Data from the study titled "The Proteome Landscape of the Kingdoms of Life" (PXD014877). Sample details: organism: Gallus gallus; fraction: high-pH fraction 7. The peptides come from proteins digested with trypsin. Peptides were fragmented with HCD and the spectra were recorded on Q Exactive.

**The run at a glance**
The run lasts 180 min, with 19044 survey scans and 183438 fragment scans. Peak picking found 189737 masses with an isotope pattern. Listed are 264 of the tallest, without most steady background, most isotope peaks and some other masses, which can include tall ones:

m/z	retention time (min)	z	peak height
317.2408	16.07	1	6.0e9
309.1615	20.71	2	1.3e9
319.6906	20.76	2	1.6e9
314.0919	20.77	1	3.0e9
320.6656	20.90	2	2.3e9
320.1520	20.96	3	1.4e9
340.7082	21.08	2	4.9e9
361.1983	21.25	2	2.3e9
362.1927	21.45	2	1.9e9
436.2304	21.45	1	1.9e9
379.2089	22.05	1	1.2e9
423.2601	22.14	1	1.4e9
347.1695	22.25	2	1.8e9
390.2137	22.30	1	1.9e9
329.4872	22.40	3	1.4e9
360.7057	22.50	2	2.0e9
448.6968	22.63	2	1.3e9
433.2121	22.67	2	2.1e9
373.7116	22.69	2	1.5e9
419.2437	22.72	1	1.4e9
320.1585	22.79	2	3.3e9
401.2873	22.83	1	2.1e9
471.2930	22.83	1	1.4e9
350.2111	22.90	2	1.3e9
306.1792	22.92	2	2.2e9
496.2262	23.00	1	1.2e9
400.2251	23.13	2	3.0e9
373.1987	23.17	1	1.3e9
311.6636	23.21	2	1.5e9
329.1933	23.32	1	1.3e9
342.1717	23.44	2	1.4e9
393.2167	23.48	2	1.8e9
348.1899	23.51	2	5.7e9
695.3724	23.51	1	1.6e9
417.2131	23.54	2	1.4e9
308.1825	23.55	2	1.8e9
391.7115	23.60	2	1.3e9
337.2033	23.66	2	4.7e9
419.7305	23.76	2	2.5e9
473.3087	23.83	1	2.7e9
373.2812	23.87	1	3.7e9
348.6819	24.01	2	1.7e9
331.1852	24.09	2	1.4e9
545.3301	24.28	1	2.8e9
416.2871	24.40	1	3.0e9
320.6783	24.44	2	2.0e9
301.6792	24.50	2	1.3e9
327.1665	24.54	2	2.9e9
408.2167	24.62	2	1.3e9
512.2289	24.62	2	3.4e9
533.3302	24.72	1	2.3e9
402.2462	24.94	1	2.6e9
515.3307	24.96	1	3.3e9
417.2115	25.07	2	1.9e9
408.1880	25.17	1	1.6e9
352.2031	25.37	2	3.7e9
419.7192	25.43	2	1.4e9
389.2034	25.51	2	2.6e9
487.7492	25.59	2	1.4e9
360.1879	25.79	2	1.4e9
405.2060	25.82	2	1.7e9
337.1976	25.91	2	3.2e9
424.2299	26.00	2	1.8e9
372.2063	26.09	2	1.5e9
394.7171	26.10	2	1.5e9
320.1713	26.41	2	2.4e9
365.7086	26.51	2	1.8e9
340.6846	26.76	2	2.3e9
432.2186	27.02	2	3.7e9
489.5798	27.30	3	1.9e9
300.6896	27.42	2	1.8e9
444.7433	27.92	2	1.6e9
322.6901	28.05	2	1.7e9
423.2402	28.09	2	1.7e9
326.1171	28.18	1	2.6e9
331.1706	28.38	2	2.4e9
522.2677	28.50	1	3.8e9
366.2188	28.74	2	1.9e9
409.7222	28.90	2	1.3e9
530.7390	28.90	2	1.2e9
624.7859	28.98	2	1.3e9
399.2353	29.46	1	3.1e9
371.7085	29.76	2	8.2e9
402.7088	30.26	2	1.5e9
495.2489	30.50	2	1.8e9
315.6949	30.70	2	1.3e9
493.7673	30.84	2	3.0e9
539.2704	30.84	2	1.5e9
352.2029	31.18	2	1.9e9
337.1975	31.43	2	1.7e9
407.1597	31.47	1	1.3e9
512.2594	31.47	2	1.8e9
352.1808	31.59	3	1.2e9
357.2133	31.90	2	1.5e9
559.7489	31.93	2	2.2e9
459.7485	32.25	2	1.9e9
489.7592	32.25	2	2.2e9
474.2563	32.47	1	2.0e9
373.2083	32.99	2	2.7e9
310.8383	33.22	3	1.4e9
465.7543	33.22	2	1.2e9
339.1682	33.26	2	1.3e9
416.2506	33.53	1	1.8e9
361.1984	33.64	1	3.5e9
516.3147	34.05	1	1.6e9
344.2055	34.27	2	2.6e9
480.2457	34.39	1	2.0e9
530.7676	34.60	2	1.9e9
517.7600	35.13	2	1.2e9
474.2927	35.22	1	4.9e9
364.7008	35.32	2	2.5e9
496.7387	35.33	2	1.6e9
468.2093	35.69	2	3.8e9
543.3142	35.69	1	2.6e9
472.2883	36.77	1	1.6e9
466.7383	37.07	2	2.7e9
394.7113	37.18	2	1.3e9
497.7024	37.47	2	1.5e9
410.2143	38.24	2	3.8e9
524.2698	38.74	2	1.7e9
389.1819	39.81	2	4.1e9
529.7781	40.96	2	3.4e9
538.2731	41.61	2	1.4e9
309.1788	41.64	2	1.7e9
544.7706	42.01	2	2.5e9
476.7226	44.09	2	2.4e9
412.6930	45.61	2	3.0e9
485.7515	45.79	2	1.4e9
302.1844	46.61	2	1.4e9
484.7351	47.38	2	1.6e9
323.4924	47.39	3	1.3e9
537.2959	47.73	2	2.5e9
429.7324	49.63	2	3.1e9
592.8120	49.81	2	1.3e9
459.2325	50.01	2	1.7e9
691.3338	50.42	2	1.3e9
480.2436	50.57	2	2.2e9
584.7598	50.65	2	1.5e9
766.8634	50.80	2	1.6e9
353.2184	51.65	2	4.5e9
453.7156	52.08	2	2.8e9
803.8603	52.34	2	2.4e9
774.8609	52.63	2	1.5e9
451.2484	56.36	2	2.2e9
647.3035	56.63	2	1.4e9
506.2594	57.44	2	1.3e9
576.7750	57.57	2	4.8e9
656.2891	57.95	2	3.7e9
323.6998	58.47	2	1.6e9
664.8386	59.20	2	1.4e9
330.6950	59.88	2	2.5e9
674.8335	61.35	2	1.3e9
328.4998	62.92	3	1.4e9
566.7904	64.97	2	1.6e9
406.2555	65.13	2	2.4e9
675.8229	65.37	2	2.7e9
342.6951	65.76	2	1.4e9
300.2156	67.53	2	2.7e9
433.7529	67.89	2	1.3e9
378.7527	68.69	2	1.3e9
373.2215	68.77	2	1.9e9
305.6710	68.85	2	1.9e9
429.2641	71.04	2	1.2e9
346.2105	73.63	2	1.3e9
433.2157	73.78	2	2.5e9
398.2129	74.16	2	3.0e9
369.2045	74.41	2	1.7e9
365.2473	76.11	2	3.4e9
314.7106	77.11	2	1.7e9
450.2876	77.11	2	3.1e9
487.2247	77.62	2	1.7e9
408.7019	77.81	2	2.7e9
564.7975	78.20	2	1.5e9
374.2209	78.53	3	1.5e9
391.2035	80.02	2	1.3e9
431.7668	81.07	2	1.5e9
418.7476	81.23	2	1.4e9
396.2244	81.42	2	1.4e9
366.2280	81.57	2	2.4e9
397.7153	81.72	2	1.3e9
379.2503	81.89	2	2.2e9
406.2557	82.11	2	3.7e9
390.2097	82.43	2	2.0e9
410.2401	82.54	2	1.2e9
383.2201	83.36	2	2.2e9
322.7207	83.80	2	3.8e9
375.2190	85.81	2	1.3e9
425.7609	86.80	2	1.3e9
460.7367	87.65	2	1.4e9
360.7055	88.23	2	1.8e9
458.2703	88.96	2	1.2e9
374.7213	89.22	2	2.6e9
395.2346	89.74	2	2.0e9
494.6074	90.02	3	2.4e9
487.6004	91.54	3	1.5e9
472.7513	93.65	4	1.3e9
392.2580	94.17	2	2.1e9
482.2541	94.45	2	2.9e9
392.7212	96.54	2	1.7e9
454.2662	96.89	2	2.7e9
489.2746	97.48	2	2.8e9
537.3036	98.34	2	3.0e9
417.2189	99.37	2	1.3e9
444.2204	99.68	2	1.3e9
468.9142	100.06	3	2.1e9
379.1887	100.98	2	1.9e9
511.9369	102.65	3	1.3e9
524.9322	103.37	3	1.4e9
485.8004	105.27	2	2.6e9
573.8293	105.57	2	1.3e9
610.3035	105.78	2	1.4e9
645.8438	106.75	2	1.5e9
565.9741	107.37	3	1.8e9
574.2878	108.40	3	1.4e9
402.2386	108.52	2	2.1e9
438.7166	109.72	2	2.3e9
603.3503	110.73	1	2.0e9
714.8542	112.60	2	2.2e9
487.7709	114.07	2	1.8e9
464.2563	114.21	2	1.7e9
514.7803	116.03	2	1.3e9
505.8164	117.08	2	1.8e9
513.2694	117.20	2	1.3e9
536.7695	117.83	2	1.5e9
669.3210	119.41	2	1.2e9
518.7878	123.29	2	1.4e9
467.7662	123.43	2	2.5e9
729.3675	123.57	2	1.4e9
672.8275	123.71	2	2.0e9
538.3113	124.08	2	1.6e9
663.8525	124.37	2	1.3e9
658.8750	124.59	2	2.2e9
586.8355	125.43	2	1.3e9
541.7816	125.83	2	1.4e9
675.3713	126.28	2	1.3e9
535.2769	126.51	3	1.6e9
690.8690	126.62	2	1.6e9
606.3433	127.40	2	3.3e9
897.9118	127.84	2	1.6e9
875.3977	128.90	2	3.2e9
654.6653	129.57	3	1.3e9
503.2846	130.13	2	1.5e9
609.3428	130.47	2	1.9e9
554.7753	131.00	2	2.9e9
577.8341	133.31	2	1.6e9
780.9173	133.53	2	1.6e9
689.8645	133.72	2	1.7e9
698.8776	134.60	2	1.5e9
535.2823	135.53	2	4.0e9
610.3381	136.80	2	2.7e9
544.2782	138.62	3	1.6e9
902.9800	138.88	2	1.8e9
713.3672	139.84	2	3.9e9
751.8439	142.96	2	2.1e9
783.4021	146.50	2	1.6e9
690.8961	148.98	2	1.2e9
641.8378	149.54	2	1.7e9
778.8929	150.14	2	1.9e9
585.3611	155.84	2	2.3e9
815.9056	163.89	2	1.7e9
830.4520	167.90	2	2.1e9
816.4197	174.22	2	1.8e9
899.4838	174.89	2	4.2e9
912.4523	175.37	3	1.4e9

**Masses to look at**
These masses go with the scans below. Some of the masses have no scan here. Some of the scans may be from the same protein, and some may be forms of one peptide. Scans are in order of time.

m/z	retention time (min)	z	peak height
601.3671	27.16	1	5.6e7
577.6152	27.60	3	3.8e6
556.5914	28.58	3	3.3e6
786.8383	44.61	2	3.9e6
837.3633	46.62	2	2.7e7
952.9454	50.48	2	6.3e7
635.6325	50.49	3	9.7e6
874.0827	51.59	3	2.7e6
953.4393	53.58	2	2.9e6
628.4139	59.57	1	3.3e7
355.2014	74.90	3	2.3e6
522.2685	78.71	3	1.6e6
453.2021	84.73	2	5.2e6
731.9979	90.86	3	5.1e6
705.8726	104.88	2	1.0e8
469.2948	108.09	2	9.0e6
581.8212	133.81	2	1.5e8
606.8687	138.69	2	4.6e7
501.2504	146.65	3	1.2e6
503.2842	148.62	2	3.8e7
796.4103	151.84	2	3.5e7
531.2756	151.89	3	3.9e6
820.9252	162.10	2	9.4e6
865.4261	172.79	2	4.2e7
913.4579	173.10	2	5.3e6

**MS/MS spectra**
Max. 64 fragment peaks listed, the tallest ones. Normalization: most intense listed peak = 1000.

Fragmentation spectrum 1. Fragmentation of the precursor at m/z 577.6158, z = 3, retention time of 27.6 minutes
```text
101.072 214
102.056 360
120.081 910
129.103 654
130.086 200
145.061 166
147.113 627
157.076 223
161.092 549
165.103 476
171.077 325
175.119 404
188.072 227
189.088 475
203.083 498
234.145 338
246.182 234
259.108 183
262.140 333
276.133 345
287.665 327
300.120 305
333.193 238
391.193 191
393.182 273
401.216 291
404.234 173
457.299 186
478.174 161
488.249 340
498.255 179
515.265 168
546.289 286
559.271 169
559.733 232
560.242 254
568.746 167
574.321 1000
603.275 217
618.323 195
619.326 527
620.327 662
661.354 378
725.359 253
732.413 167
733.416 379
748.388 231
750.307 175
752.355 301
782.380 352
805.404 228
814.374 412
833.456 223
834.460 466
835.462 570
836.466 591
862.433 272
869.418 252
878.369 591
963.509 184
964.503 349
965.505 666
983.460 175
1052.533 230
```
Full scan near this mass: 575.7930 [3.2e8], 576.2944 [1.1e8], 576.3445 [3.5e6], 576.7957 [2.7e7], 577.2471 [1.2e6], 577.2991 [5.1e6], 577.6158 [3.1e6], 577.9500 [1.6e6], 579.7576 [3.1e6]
Annotated peaks:
  147.113 y1 +K
  234.145 y2 +S
  574.321 y6
  287.665 y6^2
  661.354 y7 +S
  748.388 y8 +S
  805.404 y9 +G
  862.433 y10 +G
  752.355 y16^2
  725.359 b6
  782.380 b7 +G
  869.418 b8 +S
  983.460 b10 +GG
  129.103 y1-H2O
  130.086 y1-NH3
  101.072 imm Q
  102.056 imm E
What it could be:
  VQRPEDGSGGSSPSGVSK | 99%
From: Ena/VASP-like protein (EVL, A0A8V0Z381)

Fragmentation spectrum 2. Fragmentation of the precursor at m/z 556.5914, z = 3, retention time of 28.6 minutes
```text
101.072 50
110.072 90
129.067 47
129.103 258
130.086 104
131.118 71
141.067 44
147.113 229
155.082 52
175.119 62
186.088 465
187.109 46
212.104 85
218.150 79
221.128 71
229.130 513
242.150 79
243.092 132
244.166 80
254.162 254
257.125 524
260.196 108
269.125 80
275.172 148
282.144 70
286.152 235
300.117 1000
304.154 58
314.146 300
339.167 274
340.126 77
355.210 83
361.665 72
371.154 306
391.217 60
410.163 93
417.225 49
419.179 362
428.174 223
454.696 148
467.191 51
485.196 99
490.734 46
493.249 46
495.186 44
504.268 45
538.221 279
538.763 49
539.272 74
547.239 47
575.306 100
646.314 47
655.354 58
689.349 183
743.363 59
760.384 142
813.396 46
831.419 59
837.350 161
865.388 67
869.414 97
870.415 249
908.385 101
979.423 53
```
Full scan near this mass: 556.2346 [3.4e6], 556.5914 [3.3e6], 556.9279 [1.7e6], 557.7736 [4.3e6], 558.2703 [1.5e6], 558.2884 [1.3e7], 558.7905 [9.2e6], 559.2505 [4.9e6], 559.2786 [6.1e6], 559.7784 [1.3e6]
Annotated peaks:
  147.113 y1 +K
  260.196 y2 +I
  504.268 y4 +DE
  575.306 y5 +A
  689.349 y6 +N
  760.384 y7 +A
  831.419 y8 +A
  254.162 b2 +RP
  391.217 b3 +H
  304.154 b5^2 +SE
  361.665 b6^2 +D
  837.350 b7 +D
  419.179 b7^2
  908.385 b8 +A
  454.696 b8^2
  979.423 b9 +A
  547.239 b10^2 +N
  129.103 y1-H2O
  130.086 y1-NH3
  743.363 y7-NH3
  187.109 b3-H2O^2
  257.125 internal-AAN
  110.072 imm H
What it could be:
  RPHSEDDAANADEIK | 99%
From: Pseudouridylate synthase 7 homolog (PUS7, A0A8V0Y5Y2)

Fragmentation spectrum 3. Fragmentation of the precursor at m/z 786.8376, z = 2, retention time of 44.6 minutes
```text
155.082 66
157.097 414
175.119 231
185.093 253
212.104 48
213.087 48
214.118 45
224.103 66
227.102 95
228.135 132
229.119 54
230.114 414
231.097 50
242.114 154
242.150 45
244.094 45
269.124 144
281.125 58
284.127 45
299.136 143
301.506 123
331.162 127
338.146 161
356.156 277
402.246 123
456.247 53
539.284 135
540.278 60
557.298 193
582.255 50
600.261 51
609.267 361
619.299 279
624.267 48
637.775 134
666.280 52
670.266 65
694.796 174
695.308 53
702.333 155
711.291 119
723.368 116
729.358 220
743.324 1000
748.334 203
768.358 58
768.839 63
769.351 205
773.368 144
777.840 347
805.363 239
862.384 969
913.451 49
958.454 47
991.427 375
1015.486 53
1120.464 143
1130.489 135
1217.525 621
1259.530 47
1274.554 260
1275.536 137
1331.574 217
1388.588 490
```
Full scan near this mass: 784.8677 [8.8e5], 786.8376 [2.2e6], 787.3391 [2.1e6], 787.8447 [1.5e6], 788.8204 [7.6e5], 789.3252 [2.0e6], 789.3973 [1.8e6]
Annotated peaks:
  175.119 y1 +R
  402.246 y4 +GGL
  619.299 y6 +GC[+57.0215]
  748.334 y7 +E
  805.363 y8 +G
  862.384 y9 +G
  991.427 y10 +E
  1120.464 y11 +E
  1217.525 y12 +P
  609.267 y12^2
  1274.554 y13 +G
  637.775 y13^2
  1331.574 y14 +G
  666.280 y14^2
  1388.588 y15 +G
  694.796 y15^2
  743.324 y16^2 +P
  185.093 b2 +SP
  242.114 b3 +G
  299.136 b4 +G
  356.156 b5 +G
  582.255 b7 +PE
  711.291 b8 +E
  600.261 y12-H2O^2
  224.103 b3-H2O
  281.125 b4-H2O
  338.146 b5-H2O
  157.097 a2
  214.118 a3
  777.840 p-H2O^2
  155.082 internal-PG
  212.104 internal-PGG
  227.102 internal-PE
  228.135 internal-GGL
  244.094 internal-EGG
  269.124 internal-PGGG
  284.127 internal-GPE
What it could be:
  SPGGGPEEGGEGC[+57.0215]GGLR | 99%
From: Sortilin (SORT1, A0A8V0ZV62)

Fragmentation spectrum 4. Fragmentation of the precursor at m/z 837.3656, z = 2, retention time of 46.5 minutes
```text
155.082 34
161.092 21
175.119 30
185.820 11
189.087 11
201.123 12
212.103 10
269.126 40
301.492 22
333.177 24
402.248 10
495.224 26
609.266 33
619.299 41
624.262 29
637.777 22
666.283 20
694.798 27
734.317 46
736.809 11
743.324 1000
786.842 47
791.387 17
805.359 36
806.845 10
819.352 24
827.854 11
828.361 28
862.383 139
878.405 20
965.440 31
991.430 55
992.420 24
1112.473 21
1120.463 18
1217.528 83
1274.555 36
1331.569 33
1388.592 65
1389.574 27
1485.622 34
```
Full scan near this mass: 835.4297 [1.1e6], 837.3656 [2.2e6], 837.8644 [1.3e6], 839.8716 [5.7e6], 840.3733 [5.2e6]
Against scan 3, this peptide measures about 101.06 Da heavier. The peaks in common include that scan's y12^2, y13, y13^2, y14, y14^2, y15, y15^2 and y16^2.
Annotated peaks:
  175.119 y1 +R
  402.248 y4 +GGL
  619.299 y6 +GC[+57.0215]
  805.359 y8 +GE
  862.383 y9 +G
  991.430 y10 +E
  1120.463 y11 +E
  1217.528 y12 +P
  609.266 y12^2
  1274.555 y13 +G
  637.777 y13^2
  1331.569 y14 +G
  666.283 y14^2
  1388.592 y15 +G
  694.798 y15^2
  743.324 y16^2 +P
  786.842 y17^2 +S
  189.087 b2 +TS
  734.317 y16-H2O^2
  161.092 a2
  828.361 p-H2O^2
  155.082 internal-PG
  212.103 internal-PGG
  269.126 internal-PGGG
  495.224 internal-PGGGPE
What it could be:
  TSPGGGPEEGGEGC[+57.0215]GGLR | 99%
From: Sortilin (SORT1, A0A8V0ZV62)

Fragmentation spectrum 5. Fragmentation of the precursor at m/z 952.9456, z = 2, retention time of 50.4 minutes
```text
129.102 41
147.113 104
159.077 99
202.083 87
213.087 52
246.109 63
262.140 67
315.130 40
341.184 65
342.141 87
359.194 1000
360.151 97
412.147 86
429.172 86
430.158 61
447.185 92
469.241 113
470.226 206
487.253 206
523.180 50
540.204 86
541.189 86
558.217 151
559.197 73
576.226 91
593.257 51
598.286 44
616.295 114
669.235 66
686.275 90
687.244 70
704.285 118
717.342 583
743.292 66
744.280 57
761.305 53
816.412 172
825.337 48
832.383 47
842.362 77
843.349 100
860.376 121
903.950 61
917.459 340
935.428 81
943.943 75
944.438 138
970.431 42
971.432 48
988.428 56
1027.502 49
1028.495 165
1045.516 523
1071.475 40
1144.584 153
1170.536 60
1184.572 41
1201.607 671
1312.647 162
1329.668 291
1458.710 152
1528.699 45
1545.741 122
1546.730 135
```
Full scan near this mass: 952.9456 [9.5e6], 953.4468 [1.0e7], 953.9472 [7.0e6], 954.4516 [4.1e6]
Annotated peaks:
  147.113 y1 +K
  262.140 y2 +D
  359.194 y3 +P
  487.253 y4 +Q
  616.295 y5 +E
  717.342 y6 +T
  816.412 y7 +V
  917.459 y8 +T
  1045.516 y9 +Q
  1144.584 y10 +V
  1201.607 y11 +G
  1329.668 y12 +Q
  1458.710 y13 +E
  1545.741 y14 +S
  159.077 b2 +TG
  246.109 b3 +S
  360.151 b4 +N
  447.185 b5 +S
  576.226 b6 +E
  704.285 b7 +Q
  761.305 b8 +G
  860.376 b9 +V
  988.428 b10 +Q
  129.102 y1-H2O
  341.184 y3-H2O
  469.241 y4-H2O
  470.226 y4-NH3
  598.286 y5-H2O
  1027.502 y9-H2O
  1028.495 y9-NH3
  1184.572 y11-NH3
  1312.647 y12-NH3
  342.141 b4-H2O
  429.172 b5-H2O
  430.158 b5-NH3
  558.217 b6-H2O
  559.197 b6-NH3
  686.275 b7-H2O
  743.292 b8-H2O
  744.280 b8-NH3
  842.362 b9-H2O
  843.349 b9-NH3
  970.431 b10-H2O
  1071.475 b11-H2O
  1170.536 b12-H2O
  1528.699 b15-H2O
  832.383 a9
  943.943 p-H2O^2
  944.438 p-NH3^2
  202.083 internal-SN
  213.087 internal-PD
  315.130 internal-EQG
  971.432 b10-H2O 13C
What it could be:
  TGSNSEQGVQTVTEQPDK | 99%
From: Pseudouridylate synthase 7 homolog (PUS7, A0A8V0Y5Y2)

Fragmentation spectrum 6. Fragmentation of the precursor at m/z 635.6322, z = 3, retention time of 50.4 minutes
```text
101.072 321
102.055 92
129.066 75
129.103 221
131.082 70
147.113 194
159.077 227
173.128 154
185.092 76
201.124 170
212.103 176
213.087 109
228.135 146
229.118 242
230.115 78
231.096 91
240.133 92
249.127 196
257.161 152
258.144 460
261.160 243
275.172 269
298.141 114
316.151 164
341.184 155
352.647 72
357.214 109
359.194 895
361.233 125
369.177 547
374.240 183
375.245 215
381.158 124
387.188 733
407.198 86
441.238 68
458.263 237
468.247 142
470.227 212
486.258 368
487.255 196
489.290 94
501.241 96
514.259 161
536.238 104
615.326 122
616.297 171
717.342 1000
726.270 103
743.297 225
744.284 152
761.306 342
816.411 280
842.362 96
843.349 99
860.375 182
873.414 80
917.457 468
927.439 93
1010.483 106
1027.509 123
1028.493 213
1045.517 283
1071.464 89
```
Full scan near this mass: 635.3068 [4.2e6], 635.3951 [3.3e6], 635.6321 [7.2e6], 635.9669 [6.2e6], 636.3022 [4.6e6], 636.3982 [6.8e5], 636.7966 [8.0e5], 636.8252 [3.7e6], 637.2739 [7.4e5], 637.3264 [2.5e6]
The same neutral mass as scan 5, at another charge and at about the same time. Shared peaks include scan 5's y1, y3, y4, y5, y6, y7, y8 and y9.
Annotated peaks:
  147.113 y1 +K
  359.194 y3 +PD
  487.255 y4 +Q
  616.297 y5 +E
  717.342 y6 +T
  816.411 y7 +V
  917.457 y8 +T
  1045.517 y9 +Q
  159.077 b2 +TG
  761.306 b8
  860.375 b9 +V
  129.103 y1-H2O
  341.184 y3-H2O
  470.227 y4-NH3
  1027.509 y9-H2O
  1028.493 y9-NH3
  514.259 y9-H2O^2
  743.297 b8-H2O
  744.284 b8-NH3
  842.362 b9-H2O
  843.349 b9-NH3
  1071.464 b11-H2O
  131.082 a2
  173.128 internal-TV-CO
  185.092 internal-PD-CO
  201.124 internal-TV
  212.103 internal-QT-H2O
  213.087 internal-PD
  228.135 internal-VQ
  230.115 internal-QT
  231.096 internal-TE
  101.072 imm Q
  102.055 imm E
What it could be:
  TGSNSEQGVQTVTEQPDK | 99%
From: Pseudouridylate synthase 7 homolog (PUS7, A0A8V0Y5Y2)

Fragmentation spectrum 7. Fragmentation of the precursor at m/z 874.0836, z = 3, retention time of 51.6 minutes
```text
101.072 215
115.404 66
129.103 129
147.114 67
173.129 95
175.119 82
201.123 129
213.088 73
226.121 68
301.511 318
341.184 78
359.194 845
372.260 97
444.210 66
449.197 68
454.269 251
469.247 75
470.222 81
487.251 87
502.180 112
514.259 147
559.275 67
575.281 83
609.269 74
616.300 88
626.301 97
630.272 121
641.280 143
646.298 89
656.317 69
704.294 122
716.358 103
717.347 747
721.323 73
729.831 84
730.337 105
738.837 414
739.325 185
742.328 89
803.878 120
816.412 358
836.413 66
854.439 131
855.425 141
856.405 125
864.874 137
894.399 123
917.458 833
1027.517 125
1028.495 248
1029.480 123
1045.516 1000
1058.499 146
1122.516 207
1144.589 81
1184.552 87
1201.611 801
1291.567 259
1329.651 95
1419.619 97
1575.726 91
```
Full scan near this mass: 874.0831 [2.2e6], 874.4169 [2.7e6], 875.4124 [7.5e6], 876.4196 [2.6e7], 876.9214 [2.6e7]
Relative to scan 5, this peptide measures about 715.35 Da heavier. The peaks in common include that scan's y5, y6, y7, y8, y9, y10, y11 and y12. Moved by the same mass: scan 5's b6 to 1291.567 (b12 here), b7 to 1419.619 (b13 here), b9 to 1575.726 (b15 here).
Annotated peaks:
  147.114 y1 +K
  359.194 y3 +PD
  487.251 y4 +Q
  616.300 y5 +E
  717.347 y6 +T
  816.412 y7 +V
  917.458 y8 +T
  1045.516 y9 +Q
  1144.589 y10 +V
  1201.611 y11 +G
  1329.651 y12 +Q
  201.123 b2 +IS
  444.210 b4 +EN
  716.358 b6 +SK[+57.0215]
  1291.567 b12
  646.298 b12^2
  1419.619 b13 +Q
  738.837 b14^2 +G
  1575.726 b15 +V
  129.103 y1-H2O
  341.184 y3-H2O
  469.247 y4-H2O
  470.222 y4-NH3
  1027.517 y9-H2O
  1028.495 y9-NH3
  514.259 y9-H2O^2
  856.405 b8-H2O
  729.831 b14-H2O^2
  894.399 b17-NH3^2
  1058.499 b20-H2O^2
  1122.516 b21-H2O^2
  173.129 a2
  213.088 internal-PD
  226.121 internal-QP
  101.072 imm Q
  730.337 b14-H2O^2 13C
What it could be:
  ISENSK[+57.0215]TGSNSEQGVQTVTEQPDK | 70%
  another sequence or form | 30%
From: Pseudouridylate synthase 7 homolog (PUS7, A0A8V0Y5Y2), if the peptide is right

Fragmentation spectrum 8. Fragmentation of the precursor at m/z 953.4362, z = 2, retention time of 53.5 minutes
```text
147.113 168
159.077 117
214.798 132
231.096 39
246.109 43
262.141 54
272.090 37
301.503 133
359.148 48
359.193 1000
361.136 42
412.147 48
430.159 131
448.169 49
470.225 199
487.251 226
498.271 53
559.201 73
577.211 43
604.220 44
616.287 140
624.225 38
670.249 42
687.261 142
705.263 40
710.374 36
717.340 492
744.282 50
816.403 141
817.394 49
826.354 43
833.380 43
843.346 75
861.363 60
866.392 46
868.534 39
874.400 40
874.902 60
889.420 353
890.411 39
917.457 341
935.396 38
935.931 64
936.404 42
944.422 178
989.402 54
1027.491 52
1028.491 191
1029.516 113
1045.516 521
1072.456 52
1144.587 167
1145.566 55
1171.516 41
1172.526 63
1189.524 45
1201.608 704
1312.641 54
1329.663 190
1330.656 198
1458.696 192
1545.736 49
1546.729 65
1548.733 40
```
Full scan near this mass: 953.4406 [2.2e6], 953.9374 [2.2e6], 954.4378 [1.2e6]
Against scan 5, the neutral mass is about 0.98 Da heavier. The peaks in common include that scan's y7, y8, y9, y10, y11, y12, y13 and y14. Shifted by that mass: scan 5's b4 to 361.136, b5 to 448.169, b6 to 577.211, b7 to 705.263, b9 to 861.363.
Annotated peaks:
  147.113 y1 +K
  262.141 y2 +D
  359.193 y3 +P
  487.251 y4 +Q
  616.287 y5 +E
  717.340 y6 +T
  816.403 y7 +V
  917.457 y8 +T
  1045.516 y9 +Q
  1144.587 y10 +V
  1201.608 y11 +G
  1329.663 y12 +Q
  1458.696 y13 +E
  1545.736 y14 +S
  874.400 y16^2 +SN[+0.9840]
  159.077 b2 +TG
  246.109 b3 +S
  361.136 b4 +N[+0.9840]
  448.169 b5 +S
  577.211 b6 +E
  705.263 b7 +Q
  861.363 b9 +GV
  989.402 b10 +Q
  1189.524 b12 +TV
  470.225 y4-NH3
  1027.491 y9-H2O
  1028.491 y9-NH3
  1312.641 y12-NH3
  430.159 b5-H2O
  559.201 b6-H2O
  687.261 b7-H2O
  744.282 b8-H2O
  843.346 b9-H2O
  1072.456 b11-H2O
  1171.516 b12-H2O
  944.422 p-H2O^2
  231.096 internal-TE
  874.902 y16^2 13C
  1330.656 y12 13C
  1546.729 y14 13C
What it could be:
  TGSN[+0.9840]SEQGVQTVTEQPDK | 99%
From: Pseudouridylate synthase 7 homolog (PUS7, A0A8V0Y5Y2)

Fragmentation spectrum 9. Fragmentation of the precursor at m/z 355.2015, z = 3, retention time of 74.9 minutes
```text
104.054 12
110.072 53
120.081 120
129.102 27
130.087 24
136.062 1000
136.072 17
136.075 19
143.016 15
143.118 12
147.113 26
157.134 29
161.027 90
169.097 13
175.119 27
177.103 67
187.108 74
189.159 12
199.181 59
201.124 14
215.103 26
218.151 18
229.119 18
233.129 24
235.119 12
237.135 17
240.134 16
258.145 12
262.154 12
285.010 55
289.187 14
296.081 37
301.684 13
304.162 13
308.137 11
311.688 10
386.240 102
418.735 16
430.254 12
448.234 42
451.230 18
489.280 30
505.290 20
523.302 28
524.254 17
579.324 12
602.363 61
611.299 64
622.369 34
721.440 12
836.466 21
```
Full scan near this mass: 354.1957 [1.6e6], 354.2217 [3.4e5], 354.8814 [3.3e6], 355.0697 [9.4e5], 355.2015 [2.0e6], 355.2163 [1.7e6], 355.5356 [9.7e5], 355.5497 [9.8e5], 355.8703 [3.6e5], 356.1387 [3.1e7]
Annotated peaks:
  175.119 y1 +R
  304.162 y2 +E
  489.280 y3 +K[+57.0215]
  602.363 y4 +L
  301.684 y4^2
  430.254 y7^2 +SGI
  177.103 a2
  120.081 imm F
What it could be:
  GFSGILK[+57.0215]ER | 40%
  another sequence or form | 60%
From: Pseudouridylate synthase 7 homolog (PUS7, A0A8V0Y5Y2), if the peptide is right

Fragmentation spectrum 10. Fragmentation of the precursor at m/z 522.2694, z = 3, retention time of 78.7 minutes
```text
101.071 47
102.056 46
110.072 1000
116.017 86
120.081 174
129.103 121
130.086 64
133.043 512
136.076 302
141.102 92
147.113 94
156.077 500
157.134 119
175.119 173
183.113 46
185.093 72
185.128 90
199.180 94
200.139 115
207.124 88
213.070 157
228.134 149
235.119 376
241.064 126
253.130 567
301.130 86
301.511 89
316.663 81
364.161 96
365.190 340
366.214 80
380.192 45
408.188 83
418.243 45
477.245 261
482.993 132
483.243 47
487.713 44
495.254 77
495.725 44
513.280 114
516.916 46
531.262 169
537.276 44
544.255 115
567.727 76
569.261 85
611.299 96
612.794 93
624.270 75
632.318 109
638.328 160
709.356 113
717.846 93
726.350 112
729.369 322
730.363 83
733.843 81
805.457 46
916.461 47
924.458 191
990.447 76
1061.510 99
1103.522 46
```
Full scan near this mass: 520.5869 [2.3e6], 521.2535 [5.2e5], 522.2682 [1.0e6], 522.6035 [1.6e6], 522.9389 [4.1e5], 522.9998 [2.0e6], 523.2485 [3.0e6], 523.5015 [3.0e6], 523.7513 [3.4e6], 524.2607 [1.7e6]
Annotated peaks:
  175.119 y1 +R
  537.276 y4 +NTF
  638.328 y5 +T
  709.356 y6 +A
  924.458 y8 +NT
  1061.510 y9 +H
  531.262 y9^2
  612.794 y10^2 +Y
  726.350 y12^2 +NI
  228.134 b2 +IN
  717.846 y12-NH3^2
  200.139 a2
  110.072 imm H
  120.081 imm F
  136.076 imm Y
What it could be:
  INIYHNTATNTFR | 99%
From: Ena/VASP-like protein (EVL, A0A8V0Z381)

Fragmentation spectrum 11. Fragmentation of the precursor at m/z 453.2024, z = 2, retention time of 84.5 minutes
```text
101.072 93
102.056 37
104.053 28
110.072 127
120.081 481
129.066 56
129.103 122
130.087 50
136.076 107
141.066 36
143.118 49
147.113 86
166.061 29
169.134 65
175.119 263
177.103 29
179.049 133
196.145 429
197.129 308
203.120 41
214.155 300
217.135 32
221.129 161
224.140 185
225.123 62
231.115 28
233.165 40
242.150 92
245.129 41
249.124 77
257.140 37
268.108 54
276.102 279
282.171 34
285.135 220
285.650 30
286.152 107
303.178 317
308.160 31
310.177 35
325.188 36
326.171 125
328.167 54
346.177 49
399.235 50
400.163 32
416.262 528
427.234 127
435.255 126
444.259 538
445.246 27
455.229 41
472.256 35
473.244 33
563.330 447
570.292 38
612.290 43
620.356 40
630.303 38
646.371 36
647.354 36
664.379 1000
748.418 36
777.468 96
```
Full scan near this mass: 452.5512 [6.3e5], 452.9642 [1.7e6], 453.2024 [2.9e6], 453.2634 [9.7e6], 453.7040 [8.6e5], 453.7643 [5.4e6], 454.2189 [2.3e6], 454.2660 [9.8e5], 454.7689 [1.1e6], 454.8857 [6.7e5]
Annotated peaks: no ion series assigned
What it could be: not identified

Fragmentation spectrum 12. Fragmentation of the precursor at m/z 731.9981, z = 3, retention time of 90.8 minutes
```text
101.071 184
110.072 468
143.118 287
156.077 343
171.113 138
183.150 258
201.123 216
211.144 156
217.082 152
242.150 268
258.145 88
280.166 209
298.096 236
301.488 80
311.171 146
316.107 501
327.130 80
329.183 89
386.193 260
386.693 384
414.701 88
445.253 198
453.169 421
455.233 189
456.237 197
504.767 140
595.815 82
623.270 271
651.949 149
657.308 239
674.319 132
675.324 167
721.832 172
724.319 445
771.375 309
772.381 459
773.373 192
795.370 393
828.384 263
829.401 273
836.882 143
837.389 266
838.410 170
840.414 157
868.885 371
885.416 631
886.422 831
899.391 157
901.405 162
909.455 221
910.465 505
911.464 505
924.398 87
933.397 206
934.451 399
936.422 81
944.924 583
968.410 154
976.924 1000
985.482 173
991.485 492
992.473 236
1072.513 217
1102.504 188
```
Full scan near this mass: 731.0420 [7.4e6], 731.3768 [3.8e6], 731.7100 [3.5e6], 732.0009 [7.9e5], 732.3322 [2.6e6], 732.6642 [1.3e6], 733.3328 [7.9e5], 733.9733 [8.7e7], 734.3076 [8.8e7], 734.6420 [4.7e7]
Annotated peaks: no ion series assigned
What it could be: no peptide assigned

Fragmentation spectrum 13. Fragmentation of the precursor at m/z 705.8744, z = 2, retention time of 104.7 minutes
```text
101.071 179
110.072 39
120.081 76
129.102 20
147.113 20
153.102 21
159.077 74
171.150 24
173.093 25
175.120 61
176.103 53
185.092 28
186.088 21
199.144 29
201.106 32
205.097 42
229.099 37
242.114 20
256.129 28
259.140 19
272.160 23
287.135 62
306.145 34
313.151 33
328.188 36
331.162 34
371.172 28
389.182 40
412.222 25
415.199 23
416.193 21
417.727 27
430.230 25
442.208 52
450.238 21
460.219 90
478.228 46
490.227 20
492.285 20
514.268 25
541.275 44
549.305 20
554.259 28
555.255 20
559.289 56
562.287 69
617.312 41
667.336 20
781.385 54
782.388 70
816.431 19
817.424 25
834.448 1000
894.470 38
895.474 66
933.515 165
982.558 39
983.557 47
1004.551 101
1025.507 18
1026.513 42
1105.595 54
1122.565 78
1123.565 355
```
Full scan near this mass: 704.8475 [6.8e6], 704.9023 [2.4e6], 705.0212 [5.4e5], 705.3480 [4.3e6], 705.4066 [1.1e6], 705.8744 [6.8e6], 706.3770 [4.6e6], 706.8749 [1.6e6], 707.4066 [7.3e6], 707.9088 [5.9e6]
Annotated peaks:
  175.120 y1 +R
  834.448 y7
  417.727 y7^2
  933.515 y8 +V
  1004.551 y9 +A
  1105.595 y10 +T
  205.097 b2 +FG
  306.145 b3 +T
  478.228 b5 +TA
  816.431 y7-H2O
  817.424 y7-NH3
  389.182 b4-H2O
  460.219 b5-H2O
  559.289 b6-H2O
  450.238 a5
  173.093 internal-TA
  272.160 internal-TAV
  331.162 internal-GTTA
  490.227 internal-PTYQ
  101.071 imm Q
  120.081 imm F
What it could be:
  FGTTAVPTYQIGR | 99%
From: Pseudouridylate synthase 7 homolog (PUS7, A0A8V0Y5Y2)
Probably mixed in: TGQPMINLYTDR (2+, m/z 704.85): b2 159.077, b3 287.135, y4 554.259, y6 781.385, y7 894.470, y8 1025.507, y9 1122.565

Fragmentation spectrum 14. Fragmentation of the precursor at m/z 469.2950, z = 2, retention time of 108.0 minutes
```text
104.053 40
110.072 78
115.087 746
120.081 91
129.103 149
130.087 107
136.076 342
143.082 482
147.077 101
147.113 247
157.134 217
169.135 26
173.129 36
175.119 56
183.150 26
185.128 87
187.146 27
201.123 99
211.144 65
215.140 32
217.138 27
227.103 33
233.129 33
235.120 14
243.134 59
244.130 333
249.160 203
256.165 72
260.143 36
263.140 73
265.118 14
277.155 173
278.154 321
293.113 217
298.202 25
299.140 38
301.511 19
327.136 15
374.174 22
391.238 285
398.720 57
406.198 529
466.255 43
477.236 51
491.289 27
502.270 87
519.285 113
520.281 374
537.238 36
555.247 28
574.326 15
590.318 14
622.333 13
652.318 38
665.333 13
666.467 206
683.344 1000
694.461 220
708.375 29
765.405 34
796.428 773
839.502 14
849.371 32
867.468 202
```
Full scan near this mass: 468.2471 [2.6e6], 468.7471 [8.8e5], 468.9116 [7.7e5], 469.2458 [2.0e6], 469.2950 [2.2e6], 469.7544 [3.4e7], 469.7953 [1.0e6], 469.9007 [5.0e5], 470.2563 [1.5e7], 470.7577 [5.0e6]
Annotated peaks: no ion series assigned
What it could be: unassigned

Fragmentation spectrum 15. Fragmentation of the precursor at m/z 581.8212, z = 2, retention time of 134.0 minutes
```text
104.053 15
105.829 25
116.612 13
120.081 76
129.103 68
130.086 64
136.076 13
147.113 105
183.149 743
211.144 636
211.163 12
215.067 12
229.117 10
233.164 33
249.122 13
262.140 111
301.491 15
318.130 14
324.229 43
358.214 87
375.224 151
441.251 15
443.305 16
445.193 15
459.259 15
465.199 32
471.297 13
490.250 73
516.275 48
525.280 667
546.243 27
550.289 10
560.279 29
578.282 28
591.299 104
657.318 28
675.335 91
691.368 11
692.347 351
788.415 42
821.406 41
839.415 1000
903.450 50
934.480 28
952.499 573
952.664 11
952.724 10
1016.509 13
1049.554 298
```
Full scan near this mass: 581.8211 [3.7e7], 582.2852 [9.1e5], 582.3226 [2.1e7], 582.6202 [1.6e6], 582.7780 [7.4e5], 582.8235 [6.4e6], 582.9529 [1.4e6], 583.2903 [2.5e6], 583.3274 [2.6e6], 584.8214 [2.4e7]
Annotated peaks:
  147.113 y1 +K
  262.140 y2 +D
  375.224 y3 +L
  490.250 y4 +D
  591.299 y5 +T
  692.347 y6 +T
  839.415 y7 +F
  952.499 y8 +L
  1049.554 y9 +P
  525.280 y9^2
  211.144 b2 +IP
  324.229 b3 +L
  471.297 b4 +F
  788.415 b7 +TTD
  129.103 y1-H2O
  130.086 y1-NH3
  821.406 y7-H2O
  516.275 y9-H2O^2
  183.149 a2
  443.305 a4
  229.117 internal-DL
  249.122 internal-FT
  318.130 internal-TTD
  358.214 internal-PLF
  445.193 internal-TDLD
  459.259 internal-PLFT
  465.199 internal-FTTD
  675.335 internal-PLFTTD
  120.081 imm F
What it could be:
  IPLFTTDLDK | 99%
From: Pseudouridylate synthase 7 homolog (PUS7, A0A8V0Y5Y2)

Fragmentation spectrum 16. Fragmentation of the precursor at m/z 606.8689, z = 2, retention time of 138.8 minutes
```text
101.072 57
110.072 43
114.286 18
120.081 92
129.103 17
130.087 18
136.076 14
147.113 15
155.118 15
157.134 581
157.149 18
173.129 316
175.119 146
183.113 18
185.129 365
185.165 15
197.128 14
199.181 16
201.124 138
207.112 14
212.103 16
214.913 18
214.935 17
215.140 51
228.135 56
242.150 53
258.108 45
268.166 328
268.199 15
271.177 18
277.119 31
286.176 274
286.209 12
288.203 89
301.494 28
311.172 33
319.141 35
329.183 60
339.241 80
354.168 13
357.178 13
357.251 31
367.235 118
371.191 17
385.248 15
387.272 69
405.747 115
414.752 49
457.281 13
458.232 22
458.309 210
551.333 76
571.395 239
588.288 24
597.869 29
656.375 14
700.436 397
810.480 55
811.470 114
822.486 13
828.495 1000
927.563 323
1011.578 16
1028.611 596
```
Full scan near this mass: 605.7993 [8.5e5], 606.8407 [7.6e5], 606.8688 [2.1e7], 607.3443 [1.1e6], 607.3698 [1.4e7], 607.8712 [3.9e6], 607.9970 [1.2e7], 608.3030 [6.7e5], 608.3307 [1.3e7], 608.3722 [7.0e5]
Annotated peaks:
  175.119 y1 +R
  288.203 y2 +L
  387.272 y3 +V
  458.309 y4 +A
  571.395 y5 +I
  700.436 y6 +E
  828.495 y7 +Q
  414.752 y7^2
  927.563 y8 +V
  1028.611 y9 +T
  185.129 b2 +AI
  286.176 b3 +T
  385.248 b4 +V
  271.177 y2-NH3
  810.480 y7-H2O
  811.470 y7-NH3
  405.747 y7-H2O^2
  1011.578 y9-NH3
  268.166 b3-H2O
  367.235 b4-H2O
  157.134 a2
  357.251 a4
  597.869 p-H2O^2
  173.129 internal-TV-CO
  183.113 internal-TV-H2O
  197.128 internal-IT-H2O
  201.124 internal-TV
  215.140 internal-IT
  228.135 internal-VQ
  258.108 internal-QE
  311.172 internal-TVQ-H2O
  329.183 internal-TVQ
  357.178 internal-VQE
  371.191 internal-QEI
  101.072 imm Q
What it could be:
  AITVQEIAVLR | 99%
From: Pseudouridylate synthase 7 homolog (PUS7, A0A8V0Y5Y2)

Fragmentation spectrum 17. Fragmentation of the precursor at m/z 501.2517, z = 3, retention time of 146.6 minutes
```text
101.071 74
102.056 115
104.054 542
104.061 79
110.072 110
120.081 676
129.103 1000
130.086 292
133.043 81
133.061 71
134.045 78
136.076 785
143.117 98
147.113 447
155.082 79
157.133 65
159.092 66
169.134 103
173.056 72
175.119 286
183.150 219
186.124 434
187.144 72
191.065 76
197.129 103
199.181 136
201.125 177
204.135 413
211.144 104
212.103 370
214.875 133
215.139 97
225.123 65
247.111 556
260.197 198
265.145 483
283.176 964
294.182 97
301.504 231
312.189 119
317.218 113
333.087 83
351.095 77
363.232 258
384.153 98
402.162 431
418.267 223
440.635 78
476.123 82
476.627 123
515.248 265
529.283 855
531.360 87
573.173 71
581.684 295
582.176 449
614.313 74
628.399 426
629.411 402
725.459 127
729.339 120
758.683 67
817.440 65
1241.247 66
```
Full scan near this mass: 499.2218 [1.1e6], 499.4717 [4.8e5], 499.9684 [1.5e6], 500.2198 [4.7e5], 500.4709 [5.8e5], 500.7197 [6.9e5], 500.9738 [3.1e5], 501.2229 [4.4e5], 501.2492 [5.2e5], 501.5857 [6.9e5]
Annotated peaks: no ion series assigned
What it could be: no confident match

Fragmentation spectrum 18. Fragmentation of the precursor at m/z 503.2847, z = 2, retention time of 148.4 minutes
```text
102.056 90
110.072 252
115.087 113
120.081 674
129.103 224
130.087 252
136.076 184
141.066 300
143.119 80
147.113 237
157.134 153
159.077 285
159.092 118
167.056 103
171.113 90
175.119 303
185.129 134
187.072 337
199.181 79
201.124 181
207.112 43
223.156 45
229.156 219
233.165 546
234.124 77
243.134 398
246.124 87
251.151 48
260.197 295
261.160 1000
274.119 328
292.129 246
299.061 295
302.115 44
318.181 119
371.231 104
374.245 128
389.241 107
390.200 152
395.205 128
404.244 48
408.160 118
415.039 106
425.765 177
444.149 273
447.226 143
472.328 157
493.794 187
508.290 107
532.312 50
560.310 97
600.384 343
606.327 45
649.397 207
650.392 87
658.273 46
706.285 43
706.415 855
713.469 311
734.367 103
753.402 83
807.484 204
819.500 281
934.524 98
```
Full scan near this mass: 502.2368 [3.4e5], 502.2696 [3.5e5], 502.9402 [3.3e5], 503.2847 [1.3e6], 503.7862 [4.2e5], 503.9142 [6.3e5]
Annotated peaks:
  147.113 y1 +K
  260.197 y2 +L
  389.241 y3 +E
  649.397 y5 +FL
  706.415 y6 +G
  819.500 y7 +L
  934.524 y8 +D
  187.072 b2 +AD
  129.103 y1-H2O
  130.087 y1-NH3
  371.231 y3-H2O
  159.077 a2
  318.181 internal-LGF
  390.200 internal-FLE
  447.226 internal-GFLE
  102.056 imm E
  120.081 imm F
What it could be:
  ADLGFLELK | 99%
From: Sortilin (SORT1, A0A8V0ZV62)

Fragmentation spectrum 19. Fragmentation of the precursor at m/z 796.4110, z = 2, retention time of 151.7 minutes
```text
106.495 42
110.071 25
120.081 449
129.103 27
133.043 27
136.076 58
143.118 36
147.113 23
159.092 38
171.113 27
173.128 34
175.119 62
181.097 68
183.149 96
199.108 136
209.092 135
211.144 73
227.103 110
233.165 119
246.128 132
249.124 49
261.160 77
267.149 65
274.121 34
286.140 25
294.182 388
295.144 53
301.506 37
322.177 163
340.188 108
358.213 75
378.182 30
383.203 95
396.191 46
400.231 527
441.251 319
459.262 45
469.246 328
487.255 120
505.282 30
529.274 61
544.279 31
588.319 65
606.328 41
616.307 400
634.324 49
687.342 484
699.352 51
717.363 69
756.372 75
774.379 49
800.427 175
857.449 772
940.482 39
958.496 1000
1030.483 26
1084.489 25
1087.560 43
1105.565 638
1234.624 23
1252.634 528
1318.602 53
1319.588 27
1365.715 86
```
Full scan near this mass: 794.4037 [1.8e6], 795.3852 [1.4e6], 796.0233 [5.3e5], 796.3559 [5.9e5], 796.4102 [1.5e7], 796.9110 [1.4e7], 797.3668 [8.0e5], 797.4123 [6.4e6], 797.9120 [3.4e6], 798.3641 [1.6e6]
Annotated peaks:
  175.119 y1 +R
  400.231 y4 +PGA
  529.274 y5 +E
  616.307 y6 +S
  687.342 y7 +A
  800.427 y8 +L
  857.449 y9 +G
  958.496 y10 +T
  1105.565 y11 +F
  1252.634 y12 +F
  1365.715 y13 +I
  227.103 b2 +EP
  340.188 b3 +I
  487.255 b4 +F
  634.324 b5 +F
  383.203 y4-NH3
  940.482 y10-H2O
  1087.560 y11-H2O
  544.279 y11-H2O^2
  1234.624 y12-H2O
  209.092 b2-H2O
  322.177 b3-H2O
  469.246 b4-H2O
  717.363 b6-H2O
  774.379 b7-H2O
  199.108 a2
  459.262 a4
  606.328 a5
  143.118 internal-GL-CO
  171.113 internal-GL
  183.149 internal-PI-CO
  211.144 internal-PI
  233.165 internal-IF-CO
  249.124 internal-FT
  261.160 internal-IF
  267.149 internal-FF-CO
  295.144 internal-FF
  358.213 internal-PIF
  378.182 internal-FFT-H2O
  396.191 internal-FFT
  505.282 internal-PIFF
  120.081 imm F
What it could be:
  EPIFFTGLASEPGAR | 99%
From: Sortilin (SORT1, A0A8V0ZV62)

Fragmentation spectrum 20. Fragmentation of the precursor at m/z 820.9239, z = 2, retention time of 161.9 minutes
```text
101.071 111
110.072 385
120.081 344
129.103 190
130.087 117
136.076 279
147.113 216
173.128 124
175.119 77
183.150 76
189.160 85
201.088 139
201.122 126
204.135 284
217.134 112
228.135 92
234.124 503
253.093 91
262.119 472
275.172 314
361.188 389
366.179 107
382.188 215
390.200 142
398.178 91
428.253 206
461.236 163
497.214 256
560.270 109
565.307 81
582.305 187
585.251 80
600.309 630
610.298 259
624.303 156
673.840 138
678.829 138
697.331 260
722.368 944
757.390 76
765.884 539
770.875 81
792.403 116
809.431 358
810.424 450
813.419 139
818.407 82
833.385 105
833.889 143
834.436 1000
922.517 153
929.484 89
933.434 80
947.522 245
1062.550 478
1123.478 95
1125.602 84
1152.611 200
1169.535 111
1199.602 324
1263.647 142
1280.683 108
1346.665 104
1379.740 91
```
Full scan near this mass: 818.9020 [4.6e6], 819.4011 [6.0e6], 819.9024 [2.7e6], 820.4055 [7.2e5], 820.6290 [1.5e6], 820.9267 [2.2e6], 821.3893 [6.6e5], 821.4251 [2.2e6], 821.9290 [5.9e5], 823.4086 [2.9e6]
Annotated peaks:
  428.253 y4
  565.307 y5 +H
  809.431 y7 +PF
  922.517 y8 +L
  1152.611 y10 +TE
  1280.683 y11 +Q
  1379.740 y12 +V
  262.119 b2 +NF
  361.188 b3 +V
  929.484 b8
  201.088 y2-NH3
  792.403 y7-NH3
  1263.647 y11-NH3
  234.124 a2
  382.188 internal-PFH
  101.071 imm Q
  110.072 imm H
  120.081 imm F
What it could be:
  NFVQTELPFHPLAQ | 99%
From: Sortilin (SORT1, A0A8V0ZV62)

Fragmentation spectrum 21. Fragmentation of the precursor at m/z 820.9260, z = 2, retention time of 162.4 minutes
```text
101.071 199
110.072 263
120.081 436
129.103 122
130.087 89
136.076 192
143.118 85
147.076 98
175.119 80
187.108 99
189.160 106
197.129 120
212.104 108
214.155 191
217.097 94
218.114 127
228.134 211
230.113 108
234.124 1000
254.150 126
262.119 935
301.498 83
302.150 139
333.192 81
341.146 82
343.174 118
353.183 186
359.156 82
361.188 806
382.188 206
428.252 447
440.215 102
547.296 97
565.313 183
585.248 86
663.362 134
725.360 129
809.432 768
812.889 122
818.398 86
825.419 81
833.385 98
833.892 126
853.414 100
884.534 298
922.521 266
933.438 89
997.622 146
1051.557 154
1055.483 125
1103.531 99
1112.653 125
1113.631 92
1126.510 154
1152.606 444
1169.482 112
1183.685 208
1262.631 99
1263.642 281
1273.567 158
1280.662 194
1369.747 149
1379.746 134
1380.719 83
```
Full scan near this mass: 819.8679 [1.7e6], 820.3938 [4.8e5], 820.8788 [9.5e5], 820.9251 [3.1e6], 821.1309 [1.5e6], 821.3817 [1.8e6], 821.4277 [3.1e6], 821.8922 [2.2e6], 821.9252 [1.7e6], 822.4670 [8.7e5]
Same precursor as scan 20. The peaks in common include scan 20's b3, y4, y5, y7, y8, y10, y11 and y12.
Annotated peaks:
  147.076 y1 +Q
  218.114 y2 +A
  428.252 y4 +PL
  565.313 y5 +H
  809.432 y7 +PF
  922.521 y8 +L
  1051.557 y9 +E
  1152.606 y10 +T
  1280.662 y11 +Q
  1379.746 y12 +V
  262.119 b2 +NF
  361.188 b3 +V
  1263.642 y11-NH3
  343.174 b3-H2O
  234.124 a2
  333.192 a3
  212.104 internal-QT-H2O
  228.134 internal-VQ
  230.113 internal-QT
  341.146 internal-QTE-H2O
  359.156 internal-QTE
  382.188 internal-PFH
  663.362 internal-PFHPLA
  101.071 imm Q
  110.072 imm H
  120.081 imm F
What it could be:
  NFVQTELPFHPLAQ | 99%
From: Sortilin (SORT1, A0A8V0ZV62)

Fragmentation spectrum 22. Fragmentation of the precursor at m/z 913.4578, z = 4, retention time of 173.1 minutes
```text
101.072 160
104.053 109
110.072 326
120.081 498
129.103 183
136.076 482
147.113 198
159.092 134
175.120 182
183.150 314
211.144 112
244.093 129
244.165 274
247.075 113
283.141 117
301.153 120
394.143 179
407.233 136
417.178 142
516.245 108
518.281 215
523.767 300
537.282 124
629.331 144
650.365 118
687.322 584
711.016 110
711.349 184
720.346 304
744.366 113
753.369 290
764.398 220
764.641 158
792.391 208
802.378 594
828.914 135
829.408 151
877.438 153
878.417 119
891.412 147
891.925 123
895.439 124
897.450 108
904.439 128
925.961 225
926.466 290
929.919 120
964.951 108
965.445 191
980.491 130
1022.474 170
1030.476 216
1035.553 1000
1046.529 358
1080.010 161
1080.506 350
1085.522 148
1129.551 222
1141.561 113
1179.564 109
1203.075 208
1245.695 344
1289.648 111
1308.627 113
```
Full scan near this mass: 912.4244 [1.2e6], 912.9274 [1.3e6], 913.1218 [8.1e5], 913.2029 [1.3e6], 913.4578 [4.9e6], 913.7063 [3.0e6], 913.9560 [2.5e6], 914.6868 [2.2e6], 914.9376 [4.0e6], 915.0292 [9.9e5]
Annotated peaks:
  147.113 y1 +K
  244.165 y2 +P
  407.233 y3 +Y
  1035.553 y9
  518.281 y9^2
  1245.695 y11 +PL
  301.153 b4
  537.282 b6 +VH
  650.365 b7 +I
  1080.506 b11
  1179.564 b12 +V
  904.439 b17^2
  1030.476 b19^2 +HD
  687.322 b19^3
  1080.010 b20^2 +V
  720.346 b20^3
  1129.551 b21^2 +V
  753.369 b21^3
  1203.075 b22^2 +M[+15.9949]
  802.378 b22^3
  129.103 y1-H2O
  283.141 b4-H2O
  895.439 b17-H2O^2
  101.072 a2
  183.150 internal-PL-CO
  211.144 internal-PL
  417.178 internal-PGFD
  516.245 internal-PGFDV
  629.331 internal-PGFDVI
  104.053 imm M
  110.072 imm H
  120.081 imm F
  136.076 imm Y
What it could be:
  GATAVHIEEGDVHNYTIHDVVM[+15.9949]PLPGFDVIYPK at M+1 | 90%
From: Pseudouridylate synthase 7 homolog (PUS7, A0A8V0Y5Y2)

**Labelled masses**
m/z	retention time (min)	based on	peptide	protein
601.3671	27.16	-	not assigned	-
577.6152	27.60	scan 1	VQRPEDGSGGSSPSGVSK	EVL
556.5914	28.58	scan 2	RPHSEDDAANADEIK	PUS7
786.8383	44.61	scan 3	SPGGGPEEGGEGC[+57.0215]GGLR	SORT1
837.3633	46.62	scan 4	TSPGGGPEEGGEGC[+57.0215]GGLR	SORT1
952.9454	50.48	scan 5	TGSNSEQGVQTVTEQPDK	PUS7
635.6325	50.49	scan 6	TGSNSEQGVQTVTEQPDK	PUS7
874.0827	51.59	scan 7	ISENSK[+57.0215]TGSNSEQGVQTVTEQPDK (uncertain)	PUS7, if the peptide is right
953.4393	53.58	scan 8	TGSN[+0.9840]SEQGVQTVTEQPDK	PUS7
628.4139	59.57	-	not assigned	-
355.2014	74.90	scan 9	GFSGILK[+57.0215]ER (only a guess)	PUS7, if the peptide is right
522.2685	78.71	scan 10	INIYHNTATNTFR	EVL
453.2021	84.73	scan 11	not assigned	-
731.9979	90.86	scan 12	not assigned	-
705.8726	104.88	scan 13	FGTTAVPTYQIGR	PUS7
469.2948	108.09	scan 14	not assigned	-
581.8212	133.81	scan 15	IPLFTTDLDK	PUS7
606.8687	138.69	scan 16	AITVQEIAVLR	PUS7
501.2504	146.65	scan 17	not assigned	-
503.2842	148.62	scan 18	ADLGFLELK	SORT1
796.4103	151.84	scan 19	EPIFFTGLASEPGAR	SORT1
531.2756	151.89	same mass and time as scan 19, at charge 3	EPIFFTGLASEPGAR	SORT1
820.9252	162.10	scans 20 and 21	NFVQTELPFHPLAQ	SORT1
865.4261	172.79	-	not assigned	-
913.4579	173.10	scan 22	GATAVHIEEGDVHNYTIHDVVM[+15.9949]PLPGFDVIYPK at M+1	PUS7

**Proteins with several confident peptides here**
- Scans 1 and 10: 2 peptides of Ena/VASP-like protein (EVL, A0A8V0Z381). These scans cover residues 38-50 and 236-253 of its 433 residues.
- Scans 2, 5, 6, 8, 13, 15, 16 and 22: 6 peptides of Pseudouridylate synthase 7 homolog (PUS7, A0A8V0Y5Y2). These scans cover residues 13-27, 37-54, 292-302, 375-387, 503-535 and 591-600 of its 656 residues. Scans 7 and 9 may belong here too.
- Scans 3, 4, 18, 19, 20 and 21: 5 peptides of Sortilin (SORT1, A0A8V0ZV62). These scans cover residues 24-41, 157-170, 230-238 and 516-530 of its 782 residues.